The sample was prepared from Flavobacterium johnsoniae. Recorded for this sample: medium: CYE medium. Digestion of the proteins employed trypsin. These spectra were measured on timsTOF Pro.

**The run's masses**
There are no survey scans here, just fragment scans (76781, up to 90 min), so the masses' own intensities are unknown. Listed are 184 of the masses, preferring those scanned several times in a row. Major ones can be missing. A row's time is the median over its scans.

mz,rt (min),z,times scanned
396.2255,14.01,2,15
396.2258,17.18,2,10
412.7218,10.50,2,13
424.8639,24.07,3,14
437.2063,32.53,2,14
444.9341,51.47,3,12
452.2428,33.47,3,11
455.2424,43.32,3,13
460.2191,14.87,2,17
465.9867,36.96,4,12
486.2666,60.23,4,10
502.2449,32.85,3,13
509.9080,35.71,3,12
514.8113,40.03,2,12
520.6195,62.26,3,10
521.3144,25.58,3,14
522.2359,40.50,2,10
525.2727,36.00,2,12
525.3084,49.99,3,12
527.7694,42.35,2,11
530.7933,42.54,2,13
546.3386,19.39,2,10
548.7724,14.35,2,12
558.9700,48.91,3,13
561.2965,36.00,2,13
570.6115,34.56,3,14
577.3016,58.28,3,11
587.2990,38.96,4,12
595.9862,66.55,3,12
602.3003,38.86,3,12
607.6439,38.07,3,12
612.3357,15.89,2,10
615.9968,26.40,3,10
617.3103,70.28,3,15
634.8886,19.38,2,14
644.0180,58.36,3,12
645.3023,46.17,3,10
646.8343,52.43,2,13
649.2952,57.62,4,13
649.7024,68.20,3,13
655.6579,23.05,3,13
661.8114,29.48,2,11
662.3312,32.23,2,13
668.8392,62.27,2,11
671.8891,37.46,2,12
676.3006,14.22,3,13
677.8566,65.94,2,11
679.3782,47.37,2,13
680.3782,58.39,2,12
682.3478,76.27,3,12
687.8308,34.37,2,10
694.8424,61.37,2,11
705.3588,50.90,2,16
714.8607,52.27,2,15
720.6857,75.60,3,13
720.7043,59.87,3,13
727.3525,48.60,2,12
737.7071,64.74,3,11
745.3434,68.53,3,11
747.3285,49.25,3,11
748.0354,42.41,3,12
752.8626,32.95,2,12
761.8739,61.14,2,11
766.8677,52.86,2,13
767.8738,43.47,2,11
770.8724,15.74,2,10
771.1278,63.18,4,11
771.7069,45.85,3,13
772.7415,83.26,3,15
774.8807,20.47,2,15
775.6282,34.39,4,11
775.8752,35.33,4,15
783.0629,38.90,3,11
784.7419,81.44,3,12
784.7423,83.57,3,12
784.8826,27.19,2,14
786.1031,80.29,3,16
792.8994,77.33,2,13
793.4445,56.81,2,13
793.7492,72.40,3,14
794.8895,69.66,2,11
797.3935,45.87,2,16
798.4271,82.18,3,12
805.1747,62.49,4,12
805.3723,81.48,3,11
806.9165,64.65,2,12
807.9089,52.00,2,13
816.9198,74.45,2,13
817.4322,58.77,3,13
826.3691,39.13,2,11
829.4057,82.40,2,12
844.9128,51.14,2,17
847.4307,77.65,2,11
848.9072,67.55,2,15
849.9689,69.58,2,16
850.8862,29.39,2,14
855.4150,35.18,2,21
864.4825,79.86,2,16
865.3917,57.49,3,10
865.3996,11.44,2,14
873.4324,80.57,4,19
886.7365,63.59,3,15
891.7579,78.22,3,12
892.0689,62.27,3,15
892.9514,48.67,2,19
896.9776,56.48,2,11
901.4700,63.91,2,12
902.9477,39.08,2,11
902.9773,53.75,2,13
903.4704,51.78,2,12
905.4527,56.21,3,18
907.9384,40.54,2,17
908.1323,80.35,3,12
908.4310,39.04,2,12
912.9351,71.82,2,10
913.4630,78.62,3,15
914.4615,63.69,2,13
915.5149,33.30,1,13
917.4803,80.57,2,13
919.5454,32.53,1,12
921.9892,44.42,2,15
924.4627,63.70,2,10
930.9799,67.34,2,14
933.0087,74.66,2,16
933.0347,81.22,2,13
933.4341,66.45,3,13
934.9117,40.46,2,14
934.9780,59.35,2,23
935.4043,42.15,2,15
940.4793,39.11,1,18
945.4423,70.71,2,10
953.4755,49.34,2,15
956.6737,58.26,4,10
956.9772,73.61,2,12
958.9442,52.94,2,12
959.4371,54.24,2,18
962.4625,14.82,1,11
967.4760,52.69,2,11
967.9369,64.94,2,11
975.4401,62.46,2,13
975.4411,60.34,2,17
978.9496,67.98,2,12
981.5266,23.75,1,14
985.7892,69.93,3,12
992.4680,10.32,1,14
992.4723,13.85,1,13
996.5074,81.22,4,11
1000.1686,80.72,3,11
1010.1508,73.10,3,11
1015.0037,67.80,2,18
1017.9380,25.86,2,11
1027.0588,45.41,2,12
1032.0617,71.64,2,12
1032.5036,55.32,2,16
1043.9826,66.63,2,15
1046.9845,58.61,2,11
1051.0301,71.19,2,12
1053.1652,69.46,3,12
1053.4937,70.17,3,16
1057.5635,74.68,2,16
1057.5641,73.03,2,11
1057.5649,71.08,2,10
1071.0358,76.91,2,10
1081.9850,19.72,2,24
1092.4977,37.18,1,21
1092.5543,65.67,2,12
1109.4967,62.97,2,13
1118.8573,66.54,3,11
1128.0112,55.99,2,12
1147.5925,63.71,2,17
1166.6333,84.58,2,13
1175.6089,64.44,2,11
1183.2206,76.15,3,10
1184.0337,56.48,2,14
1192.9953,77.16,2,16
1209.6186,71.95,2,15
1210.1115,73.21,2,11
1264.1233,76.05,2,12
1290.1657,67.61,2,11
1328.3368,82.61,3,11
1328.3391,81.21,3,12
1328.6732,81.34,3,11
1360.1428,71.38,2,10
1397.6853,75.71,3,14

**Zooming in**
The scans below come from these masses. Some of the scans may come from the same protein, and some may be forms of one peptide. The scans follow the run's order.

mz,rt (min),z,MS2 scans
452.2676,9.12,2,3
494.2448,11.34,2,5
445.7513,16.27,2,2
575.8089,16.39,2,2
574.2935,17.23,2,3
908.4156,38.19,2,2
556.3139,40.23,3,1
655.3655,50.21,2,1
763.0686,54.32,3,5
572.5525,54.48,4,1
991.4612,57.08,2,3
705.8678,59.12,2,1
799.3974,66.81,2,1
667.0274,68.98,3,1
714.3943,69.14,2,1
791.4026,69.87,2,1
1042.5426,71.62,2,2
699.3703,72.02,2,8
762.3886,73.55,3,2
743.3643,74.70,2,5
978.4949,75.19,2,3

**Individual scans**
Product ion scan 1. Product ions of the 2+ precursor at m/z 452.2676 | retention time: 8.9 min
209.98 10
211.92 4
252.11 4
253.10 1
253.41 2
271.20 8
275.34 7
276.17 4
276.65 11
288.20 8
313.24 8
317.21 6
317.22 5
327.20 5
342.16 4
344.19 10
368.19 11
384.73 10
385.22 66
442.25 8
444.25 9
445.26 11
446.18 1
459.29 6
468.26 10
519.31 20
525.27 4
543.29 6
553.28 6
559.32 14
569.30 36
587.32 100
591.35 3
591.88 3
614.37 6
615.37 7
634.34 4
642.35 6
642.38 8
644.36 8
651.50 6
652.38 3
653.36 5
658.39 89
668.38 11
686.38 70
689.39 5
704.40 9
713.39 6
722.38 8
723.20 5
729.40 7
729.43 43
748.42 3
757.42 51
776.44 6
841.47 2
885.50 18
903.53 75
Peak assignments: no ion series assigned
Best match: unassigned

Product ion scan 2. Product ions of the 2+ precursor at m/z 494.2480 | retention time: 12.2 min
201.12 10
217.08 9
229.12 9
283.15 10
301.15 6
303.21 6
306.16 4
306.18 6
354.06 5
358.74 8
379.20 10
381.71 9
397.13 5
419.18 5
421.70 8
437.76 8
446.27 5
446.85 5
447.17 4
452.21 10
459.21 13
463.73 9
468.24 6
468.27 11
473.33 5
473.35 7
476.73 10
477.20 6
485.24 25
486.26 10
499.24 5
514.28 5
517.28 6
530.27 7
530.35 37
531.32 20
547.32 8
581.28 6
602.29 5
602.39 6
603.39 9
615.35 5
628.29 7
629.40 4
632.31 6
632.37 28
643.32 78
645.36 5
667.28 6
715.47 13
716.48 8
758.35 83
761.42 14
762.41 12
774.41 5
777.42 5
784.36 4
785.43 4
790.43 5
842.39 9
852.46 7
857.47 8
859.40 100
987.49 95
Peak assignments: 485.24 y3, 643.32 y5, 758.35 y6, 859.40 y7, 987.49 precursor
Best match: KTDGTYFR
Match confidence: very high, 98%

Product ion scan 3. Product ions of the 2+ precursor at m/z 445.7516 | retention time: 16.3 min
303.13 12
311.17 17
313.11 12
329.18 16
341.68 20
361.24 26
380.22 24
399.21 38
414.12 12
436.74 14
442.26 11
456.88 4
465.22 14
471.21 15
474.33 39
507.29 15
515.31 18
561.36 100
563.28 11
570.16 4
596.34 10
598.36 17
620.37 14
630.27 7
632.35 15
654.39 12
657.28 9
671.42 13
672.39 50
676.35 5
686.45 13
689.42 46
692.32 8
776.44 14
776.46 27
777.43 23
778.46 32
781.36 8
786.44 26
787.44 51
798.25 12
Peak assignments: 303.13 int. SQS, 313.11 b3-NH3, 361.24 y3, 436.74 precursor-H2O(2+), 474.33 y4, 561.36 y5, 671.42 y6-H2O, 672.39 y6-NH3, 689.42 y6, 776.46 y7
Best match: NSQSLLTK
Match confidence: very high, 99%

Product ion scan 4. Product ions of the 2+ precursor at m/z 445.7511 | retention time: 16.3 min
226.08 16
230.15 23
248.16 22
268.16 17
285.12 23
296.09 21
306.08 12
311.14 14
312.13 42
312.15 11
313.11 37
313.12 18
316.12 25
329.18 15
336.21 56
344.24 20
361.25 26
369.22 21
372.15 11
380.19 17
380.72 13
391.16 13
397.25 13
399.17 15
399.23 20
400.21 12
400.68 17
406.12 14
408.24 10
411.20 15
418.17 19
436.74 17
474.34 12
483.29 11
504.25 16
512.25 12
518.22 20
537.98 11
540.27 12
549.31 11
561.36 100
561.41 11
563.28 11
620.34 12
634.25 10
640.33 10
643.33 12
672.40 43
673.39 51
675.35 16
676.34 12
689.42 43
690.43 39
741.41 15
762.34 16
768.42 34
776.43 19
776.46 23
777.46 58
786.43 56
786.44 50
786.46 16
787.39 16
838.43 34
The same precursor as scan 3 and at about the same time. The peaks in common include scan 3's y3, y4, y5, y6 and y7.
Peak assignments: 230.15 y2-H2O, 248.16 y2, 312.13 b3-H2O, 313.11 b3-NH3, 336.21 y6-H2O(2+), 361.25 y3, 399.17 b4-H2O, 436.74 precursor-H2O(2+), 474.34 y4, 512.25 b5-H2O, 561.36 y5, 643.33 b6, 672.40 y6-NH3, 689.42 y6, 776.46 y7
Best match: NSQSLLTK
Match confidence: very high, 99%

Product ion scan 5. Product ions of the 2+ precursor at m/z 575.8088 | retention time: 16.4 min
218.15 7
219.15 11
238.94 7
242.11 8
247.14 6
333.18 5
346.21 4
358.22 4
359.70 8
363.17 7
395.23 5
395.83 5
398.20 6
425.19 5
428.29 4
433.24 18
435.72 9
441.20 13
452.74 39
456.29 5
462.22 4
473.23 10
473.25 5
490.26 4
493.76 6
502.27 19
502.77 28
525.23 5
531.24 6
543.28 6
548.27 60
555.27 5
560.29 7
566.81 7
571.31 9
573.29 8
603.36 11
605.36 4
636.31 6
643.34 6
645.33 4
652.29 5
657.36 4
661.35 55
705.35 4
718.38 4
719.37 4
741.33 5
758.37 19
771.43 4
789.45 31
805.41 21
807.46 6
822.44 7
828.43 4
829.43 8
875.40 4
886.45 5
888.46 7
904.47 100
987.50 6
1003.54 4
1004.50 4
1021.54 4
Peak assignments: 218.15 y2, 219.15 a2, 247.14 b2, 346.21 y3, 359.70 b6(2+), 395.23 y7(2+), 433.24 y4, 452.74 y8(2+), 473.23 b4-NH3, 490.26 b4, 493.76 y9-NH3(2+), 502.27 y9(2+), 531.24 y5-NH3, 548.27 y5, 566.81 precursor-H2O(2+), 603.36 b5, 643.34 y6-H2O, 661.35 y6, 718.38 b6, 771.43 y7-H2O, 789.45 y7, 805.41 b7, 886.45 y8-H2O, 904.47 y8, 987.50 b9-NH3, 1003.54 y9, 1004.50 b9
Best match: FVDKIDSQAK
Match confidence: very high, 99%

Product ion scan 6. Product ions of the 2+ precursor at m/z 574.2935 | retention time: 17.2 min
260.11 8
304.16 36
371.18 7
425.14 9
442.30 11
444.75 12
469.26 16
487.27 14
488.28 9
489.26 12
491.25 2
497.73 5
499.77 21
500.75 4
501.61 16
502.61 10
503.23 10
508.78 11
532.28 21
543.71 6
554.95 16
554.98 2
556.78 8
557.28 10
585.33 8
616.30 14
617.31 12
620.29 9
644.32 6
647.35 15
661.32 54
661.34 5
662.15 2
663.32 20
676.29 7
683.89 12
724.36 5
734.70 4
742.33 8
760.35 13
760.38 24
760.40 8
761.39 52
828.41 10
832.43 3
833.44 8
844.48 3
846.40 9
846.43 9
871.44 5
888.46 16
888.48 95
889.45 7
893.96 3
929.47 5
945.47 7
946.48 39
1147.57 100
Peak assignments: 260.11 b2, 304.16 y2, 371.18 b3-NH3, 444.75 y7(2+), 469.26 b4-H2O, 487.27 b4, 499.77 y8-H2O(2+), 508.78 y8(2+), 532.28 y4, 661.32 y5, 760.38 y6, 871.44 y7-NH3, 888.48 y7, 1147.57 precursor
Best match: MQKVEIDER
Match confidence: very high, 99%

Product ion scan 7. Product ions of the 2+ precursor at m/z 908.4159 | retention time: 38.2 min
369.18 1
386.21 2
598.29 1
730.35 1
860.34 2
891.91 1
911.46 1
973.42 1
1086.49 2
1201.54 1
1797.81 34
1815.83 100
Peak assignments: no ion series assigned
Best match: unknown

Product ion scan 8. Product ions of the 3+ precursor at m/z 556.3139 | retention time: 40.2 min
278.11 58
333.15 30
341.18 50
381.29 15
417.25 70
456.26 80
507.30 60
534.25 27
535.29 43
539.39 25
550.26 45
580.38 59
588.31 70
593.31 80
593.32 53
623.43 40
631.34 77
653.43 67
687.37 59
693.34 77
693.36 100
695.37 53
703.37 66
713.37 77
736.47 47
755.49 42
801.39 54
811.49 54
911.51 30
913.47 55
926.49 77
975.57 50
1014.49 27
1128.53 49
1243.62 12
Peak assignments: 535.29 y4, 539.39 b5, 631.34 b13(2+), 653.43 b7, 693.36 y6, 713.37 y14(2+), 736.47 b8-H2O, 811.49 b9, 1014.49 y9, 1128.53 y11
Best match: KIALIGGTGYTGEMKK
Match confidence: high, 90%

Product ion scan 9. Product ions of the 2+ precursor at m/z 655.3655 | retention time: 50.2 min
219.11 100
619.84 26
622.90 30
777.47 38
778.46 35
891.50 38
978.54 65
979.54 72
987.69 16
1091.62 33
Peak assignments: 219.11 b2, 619.84 y10(2+), 777.47 y6, 891.50 y7, 978.54 y8, 979.54 y8 iso1, 1091.62 y9
Best match: AFLSNKEVFVR
Match confidence: very high, 99%

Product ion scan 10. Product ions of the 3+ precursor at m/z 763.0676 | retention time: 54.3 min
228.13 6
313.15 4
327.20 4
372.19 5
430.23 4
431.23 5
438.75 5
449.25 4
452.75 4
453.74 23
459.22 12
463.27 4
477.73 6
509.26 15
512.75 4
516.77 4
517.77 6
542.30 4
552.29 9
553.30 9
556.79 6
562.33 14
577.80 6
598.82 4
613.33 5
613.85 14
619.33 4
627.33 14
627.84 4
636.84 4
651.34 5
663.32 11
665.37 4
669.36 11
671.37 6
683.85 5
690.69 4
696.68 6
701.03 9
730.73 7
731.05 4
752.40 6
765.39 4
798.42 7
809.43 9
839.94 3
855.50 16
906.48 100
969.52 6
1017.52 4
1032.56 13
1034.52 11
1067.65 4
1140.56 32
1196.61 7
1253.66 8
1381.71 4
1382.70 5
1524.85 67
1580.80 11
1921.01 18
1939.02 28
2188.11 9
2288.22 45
Peak assignments: 449.25 int. PITH, 453.74 y9(2+), 509.26 y10-NH3(2+), 517.77 y10(2+), 542.30 b5-H2O, 552.29 y5, 562.33 int. PITHI, 627.33 b11(2+), 665.37 y6, 701.03 y19(3+), 752.40 y7, 798.42 b7, 809.43 y8, 906.48 y9, 969.52 y18(2+), 1017.52 y10-NH3, 1140.56 b10, 1253.66 b11, 1381.71 b12, 1921.01 y18-NH3, 2188.11 y20
Best match: VSYPITHIDNIQPGSIGHNPK
Match confidence: very high, 99%

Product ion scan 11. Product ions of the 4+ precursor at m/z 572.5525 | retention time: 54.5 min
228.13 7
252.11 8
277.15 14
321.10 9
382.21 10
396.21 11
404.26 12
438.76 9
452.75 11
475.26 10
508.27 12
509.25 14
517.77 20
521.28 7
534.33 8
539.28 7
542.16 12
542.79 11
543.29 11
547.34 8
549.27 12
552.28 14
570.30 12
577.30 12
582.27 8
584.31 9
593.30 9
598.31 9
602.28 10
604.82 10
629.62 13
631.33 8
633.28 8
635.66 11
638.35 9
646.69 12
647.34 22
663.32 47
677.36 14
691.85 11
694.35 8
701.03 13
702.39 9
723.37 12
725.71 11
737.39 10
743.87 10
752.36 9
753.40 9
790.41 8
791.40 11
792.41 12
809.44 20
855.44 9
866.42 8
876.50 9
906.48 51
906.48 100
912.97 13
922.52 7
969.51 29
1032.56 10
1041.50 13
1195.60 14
The same neutral mass as scan 10, in a different charge state and at about the same time. The peaks in common include that scan's y5, y8, y9, y10(2+), y18(2+) and y19(3+).
Peak assignments: 396.21 y8-H2O(2+), 475.26 int. YPIT, 509.25 y10-NH3(2+), 517.77 y10(2+), 552.28 y5, 631.33 y12(2+), 646.69 y18(3+), 677.36 int. PITHID, 701.03 y19(3+), 792.41 y8-NH3, 809.44 y8, 855.44 y16-H2O(2+), 906.48 y9, 969.51 y18(2+)
Best match: VSYPITHIDNIQPGSIGHNPK
Match confidence: high, 90%

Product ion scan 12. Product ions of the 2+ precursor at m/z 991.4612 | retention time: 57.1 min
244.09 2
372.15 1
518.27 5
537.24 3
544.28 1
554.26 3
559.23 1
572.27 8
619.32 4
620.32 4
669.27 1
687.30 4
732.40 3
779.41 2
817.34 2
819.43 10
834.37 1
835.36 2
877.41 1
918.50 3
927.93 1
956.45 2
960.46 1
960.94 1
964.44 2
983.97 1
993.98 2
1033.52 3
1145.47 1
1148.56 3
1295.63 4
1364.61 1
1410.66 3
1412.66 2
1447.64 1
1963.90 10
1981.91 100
Peak assignments: 518.27 y4, 554.26 b6-H2O, 572.27 b6, 619.32 y5, 687.30 b7, 732.40 y6, 817.34 b8-NH3, 819.43 y7, 834.37 b8, 918.50 y8, 1033.52 y9, 1145.47 b11-H2O, 1148.56 y10, 1295.63 y11, 1410.66 y12, 1447.64 b14-NH3, 1981.91 precursor
Best match: AGTNEVDFDDVSITQNTR
Match confidence: very high, 99%

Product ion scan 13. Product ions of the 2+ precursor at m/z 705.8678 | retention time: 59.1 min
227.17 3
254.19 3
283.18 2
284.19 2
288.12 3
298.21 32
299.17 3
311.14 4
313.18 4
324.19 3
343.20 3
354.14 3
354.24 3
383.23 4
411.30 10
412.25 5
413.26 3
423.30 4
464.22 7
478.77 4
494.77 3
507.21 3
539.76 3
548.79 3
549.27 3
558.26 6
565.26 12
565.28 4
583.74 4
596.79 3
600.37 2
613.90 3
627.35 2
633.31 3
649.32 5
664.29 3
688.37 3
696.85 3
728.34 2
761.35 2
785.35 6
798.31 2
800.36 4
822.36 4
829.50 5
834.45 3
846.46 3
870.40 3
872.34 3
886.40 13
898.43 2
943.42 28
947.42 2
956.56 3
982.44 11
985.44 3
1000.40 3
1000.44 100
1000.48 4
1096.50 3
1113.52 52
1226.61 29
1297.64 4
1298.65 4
Peak assignments: 227.17 int. LI, 284.19 int. LIG, 288.12 int. TGE, 298.21 b3, 411.30 b4, 464.22 y4, 565.26 y5, 649.32 y13(2+), 696.85 precursor-H2O(2+), 728.34 y6, 785.35 y7, 846.46 b9, 886.40 y8, 943.42 y9, 982.44 y10-H2O, 1000.44 y10, 1096.50 y11-NH3, 1113.52 y11, 1226.61 y12, 1297.64 y13, 1298.65 y13 iso1
Best match: IALIGGTGYTGEMK
Match confidence: very high, 99%

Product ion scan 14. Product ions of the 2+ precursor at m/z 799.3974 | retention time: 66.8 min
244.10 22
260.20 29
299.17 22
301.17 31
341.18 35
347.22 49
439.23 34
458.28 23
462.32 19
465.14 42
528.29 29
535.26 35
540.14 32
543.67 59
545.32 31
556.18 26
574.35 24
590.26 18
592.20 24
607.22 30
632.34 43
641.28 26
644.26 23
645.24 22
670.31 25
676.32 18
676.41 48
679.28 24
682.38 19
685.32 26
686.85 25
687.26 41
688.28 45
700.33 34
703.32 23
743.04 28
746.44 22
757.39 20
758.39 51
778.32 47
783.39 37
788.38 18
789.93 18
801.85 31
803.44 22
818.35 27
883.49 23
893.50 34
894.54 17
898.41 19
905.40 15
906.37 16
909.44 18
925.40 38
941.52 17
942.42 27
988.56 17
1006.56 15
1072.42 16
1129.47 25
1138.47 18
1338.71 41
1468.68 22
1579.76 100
Peak assignments: 260.20 y2, 347.22 y3, 545.32 y10-H2O(2+), 592.20 b5, 641.28 b6-CH4SO, 687.26 b6-H2O, 746.44 y7, 893.50 y8, 905.40 b8-H2O, 906.37 b8-NH3, 988.56 y9-H2O, 1138.47 b10
Best match: M(+15.99)DNNTLFAQSISLK
Match confidence: high, 90%

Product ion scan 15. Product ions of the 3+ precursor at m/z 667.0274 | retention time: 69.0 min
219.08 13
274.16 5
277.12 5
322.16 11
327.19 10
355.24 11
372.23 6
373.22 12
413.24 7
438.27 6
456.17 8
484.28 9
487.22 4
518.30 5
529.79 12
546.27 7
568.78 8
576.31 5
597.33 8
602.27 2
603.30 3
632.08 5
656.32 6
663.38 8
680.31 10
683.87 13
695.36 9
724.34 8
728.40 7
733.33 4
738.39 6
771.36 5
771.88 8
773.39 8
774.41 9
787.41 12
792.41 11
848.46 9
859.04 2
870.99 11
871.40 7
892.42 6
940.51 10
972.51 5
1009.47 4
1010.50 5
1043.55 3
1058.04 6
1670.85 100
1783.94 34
Peak assignments: no ion series assigned
Best match: unknown

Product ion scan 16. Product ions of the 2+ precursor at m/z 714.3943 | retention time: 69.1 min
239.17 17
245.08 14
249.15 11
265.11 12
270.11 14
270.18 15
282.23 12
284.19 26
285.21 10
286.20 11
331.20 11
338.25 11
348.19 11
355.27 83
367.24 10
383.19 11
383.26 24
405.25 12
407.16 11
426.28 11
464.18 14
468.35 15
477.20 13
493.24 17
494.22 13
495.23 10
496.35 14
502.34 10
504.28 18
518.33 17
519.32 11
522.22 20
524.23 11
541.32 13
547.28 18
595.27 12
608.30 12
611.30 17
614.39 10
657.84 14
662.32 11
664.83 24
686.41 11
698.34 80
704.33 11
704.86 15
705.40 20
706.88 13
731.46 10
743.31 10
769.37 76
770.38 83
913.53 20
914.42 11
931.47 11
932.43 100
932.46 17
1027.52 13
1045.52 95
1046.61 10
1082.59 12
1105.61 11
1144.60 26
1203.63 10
Peak assignments: 270.18 int. GLV, 284.19 b3, 348.19 int. LYA, 355.27 a4, 383.26 b4, 468.35 a5, 496.35 b5, 611.30 y5, 657.84 y12(2+), 698.34 y6, 705.40 precursor-H2O(2+), 769.37 y7, 914.42 y8-H2O, 932.43 y8, 1027.52 y9-H2O, 1045.52 y9, 1144.60 y10
Best match: IGLVLYASEAYTK
Match confidence: very high, 99%

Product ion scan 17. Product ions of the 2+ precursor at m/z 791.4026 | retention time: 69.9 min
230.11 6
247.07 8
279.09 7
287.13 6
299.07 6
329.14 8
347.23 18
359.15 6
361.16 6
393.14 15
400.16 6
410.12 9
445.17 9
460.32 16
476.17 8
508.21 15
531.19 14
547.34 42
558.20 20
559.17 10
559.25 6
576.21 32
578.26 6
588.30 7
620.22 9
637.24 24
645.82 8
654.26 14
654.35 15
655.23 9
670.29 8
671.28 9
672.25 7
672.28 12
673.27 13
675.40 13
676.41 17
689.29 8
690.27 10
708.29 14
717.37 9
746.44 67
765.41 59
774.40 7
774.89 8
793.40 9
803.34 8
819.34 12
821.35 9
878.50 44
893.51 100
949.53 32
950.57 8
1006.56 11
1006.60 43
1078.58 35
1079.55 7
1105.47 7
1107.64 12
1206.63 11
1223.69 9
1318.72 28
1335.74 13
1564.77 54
Relative to scan 14, the neutral mass is about 15.99 Da lighter. Shared peaks include scan 14's y3, y7 and y8. Shifted by that mass: that scan's b5 to 576.21.
Peak assignments: 247.07 b2, 287.13 int. AQS, 347.23 y3, 460.32 y4, 547.34 y5, 558.20 b5-H2O, 559.17 b5-NH3, 576.21 b5, 671.28 b6-H2O, 672.28 b6-NH3, 675.40 y6, 689.29 b6, 717.37 y13-NH3(2+), 746.44 y7, 819.34 b7-NH3, 893.51 y8, 1006.60 y9, 1105.47 b10-NH3, 1107.64 y10, 1318.72 y12-NH3, 1335.74 y12
Best match: MDNNTLFAQSISLK
Match confidence: very high, 99%

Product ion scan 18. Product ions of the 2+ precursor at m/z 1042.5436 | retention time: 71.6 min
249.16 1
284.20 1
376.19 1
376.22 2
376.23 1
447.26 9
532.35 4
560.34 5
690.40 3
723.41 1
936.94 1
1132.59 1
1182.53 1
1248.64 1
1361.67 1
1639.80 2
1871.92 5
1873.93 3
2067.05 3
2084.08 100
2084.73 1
Peak assignments: 376.22 b3, 447.26 b4, 532.35 a5, 560.34 b5, 690.40 y6, 723.41 b6, 1132.59 y10, 1182.53 b10, 1361.67 y12, 1871.92 y16, 2084.08 precursor
Best match: VIYAIYNDDDVLMNAVKK
Match confidence: very high, 99%

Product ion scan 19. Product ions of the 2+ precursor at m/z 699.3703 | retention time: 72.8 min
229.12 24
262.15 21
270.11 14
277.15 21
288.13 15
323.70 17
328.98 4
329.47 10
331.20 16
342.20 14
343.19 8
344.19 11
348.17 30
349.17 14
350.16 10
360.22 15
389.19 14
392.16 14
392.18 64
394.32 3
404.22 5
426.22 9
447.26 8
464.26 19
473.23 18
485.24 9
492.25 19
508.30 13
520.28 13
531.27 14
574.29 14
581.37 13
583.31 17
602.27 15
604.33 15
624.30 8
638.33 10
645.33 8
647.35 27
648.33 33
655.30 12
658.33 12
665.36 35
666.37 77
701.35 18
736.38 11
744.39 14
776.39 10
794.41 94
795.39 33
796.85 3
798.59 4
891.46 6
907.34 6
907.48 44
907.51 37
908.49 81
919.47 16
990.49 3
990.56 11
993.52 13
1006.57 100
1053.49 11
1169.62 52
Peak assignments: 229.12 b2, 389.19 y7-NH3(2+), 392.18 b3, 473.23 b4-H2O, 604.33 b5, 647.35 y6-H2O, 648.33 y6-NH3, 665.36 y6, 776.39 y7-H2O, 794.41 y7, 891.46 b8, 907.48 y8, 1006.57 y9, 1169.62 y10
Best match: DIYVLEGTFVNK
Match confidence: very high, 99%

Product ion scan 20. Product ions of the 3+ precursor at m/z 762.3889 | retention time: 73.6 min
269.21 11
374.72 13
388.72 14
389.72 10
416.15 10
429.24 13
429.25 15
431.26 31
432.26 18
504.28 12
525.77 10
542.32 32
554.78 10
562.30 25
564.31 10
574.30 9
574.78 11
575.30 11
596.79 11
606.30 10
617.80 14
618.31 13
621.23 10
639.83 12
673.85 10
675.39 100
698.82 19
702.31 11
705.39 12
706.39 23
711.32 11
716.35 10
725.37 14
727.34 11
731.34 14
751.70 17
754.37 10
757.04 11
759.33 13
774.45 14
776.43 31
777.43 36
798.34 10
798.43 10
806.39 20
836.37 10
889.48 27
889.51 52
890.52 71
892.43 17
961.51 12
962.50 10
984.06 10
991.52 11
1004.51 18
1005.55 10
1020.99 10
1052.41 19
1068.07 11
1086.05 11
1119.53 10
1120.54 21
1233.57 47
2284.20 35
Peak assignments: 388.72 b7(2+), 431.26 y4, 542.32 b5, 562.30 y5, 575.30 b10-NH3(2+), 675.39 y6, 698.82 y12(2+), 705.39 b6, 774.45 y7, 776.43 b7, 889.48 y8, 889.51 b8, 1004.51 y9, 1119.53 y10, 1233.57 y11
Best match: SNKVIYAIYNDDDVLMNAVK
Match confidence: very high, 99%

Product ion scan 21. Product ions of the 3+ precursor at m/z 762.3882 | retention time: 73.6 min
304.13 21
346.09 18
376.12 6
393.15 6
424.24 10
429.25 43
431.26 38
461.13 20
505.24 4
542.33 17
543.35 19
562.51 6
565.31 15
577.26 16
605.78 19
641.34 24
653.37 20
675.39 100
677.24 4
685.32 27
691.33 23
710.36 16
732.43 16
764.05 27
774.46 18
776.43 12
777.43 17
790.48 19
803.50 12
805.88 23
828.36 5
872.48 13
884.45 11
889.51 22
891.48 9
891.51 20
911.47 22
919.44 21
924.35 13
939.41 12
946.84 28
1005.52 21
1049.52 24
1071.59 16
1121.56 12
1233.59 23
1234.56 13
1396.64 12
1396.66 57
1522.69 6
Same precursor as scan 20 and at about the same time. Shared peaks include that scan's b5, b7, b8, y4, y6, y7 and y11.
Peak assignments: 429.25 b4, 431.26 y4, 542.33 b5, 641.34 b11(2+), 675.39 y6, 774.46 y7, 776.43 b7, 805.88 b14(2+), 872.48 b8-NH3, 889.51 b8, 919.44 b16-NH3(2+), 1233.59 y11, 1396.64 y12, 1396.66 b12
Best match: SNKVIYAIYNDDDVLMNAVK
Match confidence: very high, 99%

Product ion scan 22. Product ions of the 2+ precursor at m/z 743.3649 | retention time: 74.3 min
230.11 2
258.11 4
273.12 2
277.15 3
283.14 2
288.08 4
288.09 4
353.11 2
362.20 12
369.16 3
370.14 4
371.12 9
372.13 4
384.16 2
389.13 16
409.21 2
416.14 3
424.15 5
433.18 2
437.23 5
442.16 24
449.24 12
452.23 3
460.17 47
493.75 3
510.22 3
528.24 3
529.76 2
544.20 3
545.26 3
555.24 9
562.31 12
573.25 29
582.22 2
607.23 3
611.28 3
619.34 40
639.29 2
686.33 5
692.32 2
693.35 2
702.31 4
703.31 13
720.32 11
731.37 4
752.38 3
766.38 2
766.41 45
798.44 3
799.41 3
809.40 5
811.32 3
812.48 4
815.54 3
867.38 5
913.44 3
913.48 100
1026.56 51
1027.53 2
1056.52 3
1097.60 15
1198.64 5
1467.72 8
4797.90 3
Peak assignments: 288.08 b3, 362.20 y4, 371.12 b4-H2O, 389.13 b4, 442.16 b5-H2O, 449.24 y5, 460.17 b5, 545.26 a6, 555.24 b6-H2O, 562.31 y6, 573.25 b6, 619.34 y7, 702.31 b7-H2O, 720.32 b7, 766.41 y8, 867.38 b8, 913.48 y9, 1026.56 y10, 1097.60 y11, 1198.64 y12
Best match: DGDTAIFFGLSGTGK
Match confidence: very high, 99%

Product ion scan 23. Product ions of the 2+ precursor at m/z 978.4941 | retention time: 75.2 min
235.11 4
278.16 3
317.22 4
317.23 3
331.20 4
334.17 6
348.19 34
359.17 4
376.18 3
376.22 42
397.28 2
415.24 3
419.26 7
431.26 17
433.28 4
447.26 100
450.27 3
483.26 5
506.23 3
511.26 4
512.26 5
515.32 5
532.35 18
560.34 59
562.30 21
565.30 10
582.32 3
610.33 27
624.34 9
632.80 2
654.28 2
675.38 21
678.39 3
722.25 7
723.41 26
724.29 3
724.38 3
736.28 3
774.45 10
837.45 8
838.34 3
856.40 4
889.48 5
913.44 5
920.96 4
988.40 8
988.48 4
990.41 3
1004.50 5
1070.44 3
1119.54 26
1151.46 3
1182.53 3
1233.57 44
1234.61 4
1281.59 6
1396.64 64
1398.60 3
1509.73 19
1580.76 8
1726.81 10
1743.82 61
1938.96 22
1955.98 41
Against scan 18, this peptide measures about 128.10 Da lighter. Recurring here: that scan's b3, b4, b5, b6 and b10. Moved by the same mass: that scan's y6 to 562.30 (y5 here), y10 to 1004.50 (y9 here), y12 to 1233.57 (y11 here), y16 to 1743.82 (y15 here).
Peak assignments: 235.11 int. YA, 317.22 y3, 348.19 int. IYA, 359.17 int. LMN, 376.22 b3, 419.26 a4, 431.26 y4, 447.26 b4, 511.26 int. YAIY, 532.35 a5, 560.34 b5, 562.30 y5, 675.38 y6, 723.41 b6, 774.45 y7, 837.45 b7, 889.48 y8, 1004.50 y9, 1119.54 y10, 1182.53 b10, 1233.57 y11, 1281.59 b11, 1396.64 y12, 1509.73 y13, 1580.76 y14, 1726.81 y15-NH3, 1743.82 y15, 1955.98 precursor
Best match: VIYAIYNDDDVLMNAVK
Match confidence: very high, 99%

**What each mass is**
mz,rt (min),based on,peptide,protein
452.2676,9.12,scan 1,unknown,-
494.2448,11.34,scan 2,KTDGTYFR,Ca-activated chloride channel family protein (A0A1M5S2A4)
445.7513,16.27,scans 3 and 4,NSQSLLTK,Ca-activated chloride channel family protein (A0A1M5S2A4)
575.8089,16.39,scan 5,FVDKIDSQAK,"Efflux transporter, RND family, MFP subunit (A5FEL1)"
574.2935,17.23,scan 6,MQKVEIDER,Ca-activated chloride channel family protein (A0A1M5S2A4)
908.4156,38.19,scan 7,unknown,-
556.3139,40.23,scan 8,KIALIGGTGYTGEMKK,pckA
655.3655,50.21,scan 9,AFLSNKEVFVR,pckA
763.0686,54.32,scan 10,VSYPITHIDNIQPGSIGHNPK,pckA
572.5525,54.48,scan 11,VSYPITHIDNIQPGSIGHNPK,pckA
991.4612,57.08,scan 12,AGTNEVDFDDVSITQNTR,pckA
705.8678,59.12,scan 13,IALIGGTGYTGEMK,pckA
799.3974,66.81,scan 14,M(+15.99)DNNTLFAQSISLK,pckA
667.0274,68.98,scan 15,unknown,-
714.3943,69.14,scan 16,IGLVLYASEAYTK,Ca-activated chloride channel family protein (A0A1M5S2A4)
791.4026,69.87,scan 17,MDNNTLFAQSISLK,pckA
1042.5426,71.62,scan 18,VIYAIYNDDDVLMNAVKK,Quinol:cytochrome c oxidoreductase membrane protein (A0A1M5G713)
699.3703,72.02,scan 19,DIYVLEGTFVNK,"Efflux transporter, RND family, MFP subunit (A5FEL1)"
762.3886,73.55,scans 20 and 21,SNKVIYAIYNDDDVLMNAVK,Quinol:cytochrome c oxidoreductase membrane protein (A0A1M5G713)
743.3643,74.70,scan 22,DGDTAIFFGLSGTGK,pckA
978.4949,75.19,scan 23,VIYAIYNDDDVLMNAVK,Quinol:cytochrome c oxidoreductase membrane protein (A0A1M5G713)

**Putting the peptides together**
- Scans 2, 3, 4, 6 and 16: 4 peptides of Ca-activated chloride channel family protein (SAMN05444388_10996, A0A1M5S2A4). These scans cover residues 47-54, 133-145, 251-259 and 267-274 of its 334 residues.
- Scans 5 and 19: 2 peptides of Efflux transporter, RND family, MFP subunit (Fjoh_3345, A5FEL1). These scans cover residues 113-124 and 391-400 of its 421 residues.
- Scans 8, 9, 10, 11, 12, 13, 14, 17 and 22: 7 peptides of Phosphoenolpyruvate carboxykinase (ATP) (pckA, A5FK68). These scans cover residues 1-14, 100-110, 186-201, 229-243 and 307-345 of its 534 residues.
- Scans 18, 20, 21 and 23: 3 peptides of Quinol:cytochrome c oxidoreductase membrane protein (SAMN05444388_101278, A0A1M5G713). These scans cover residues 2-22 of its 174 residues.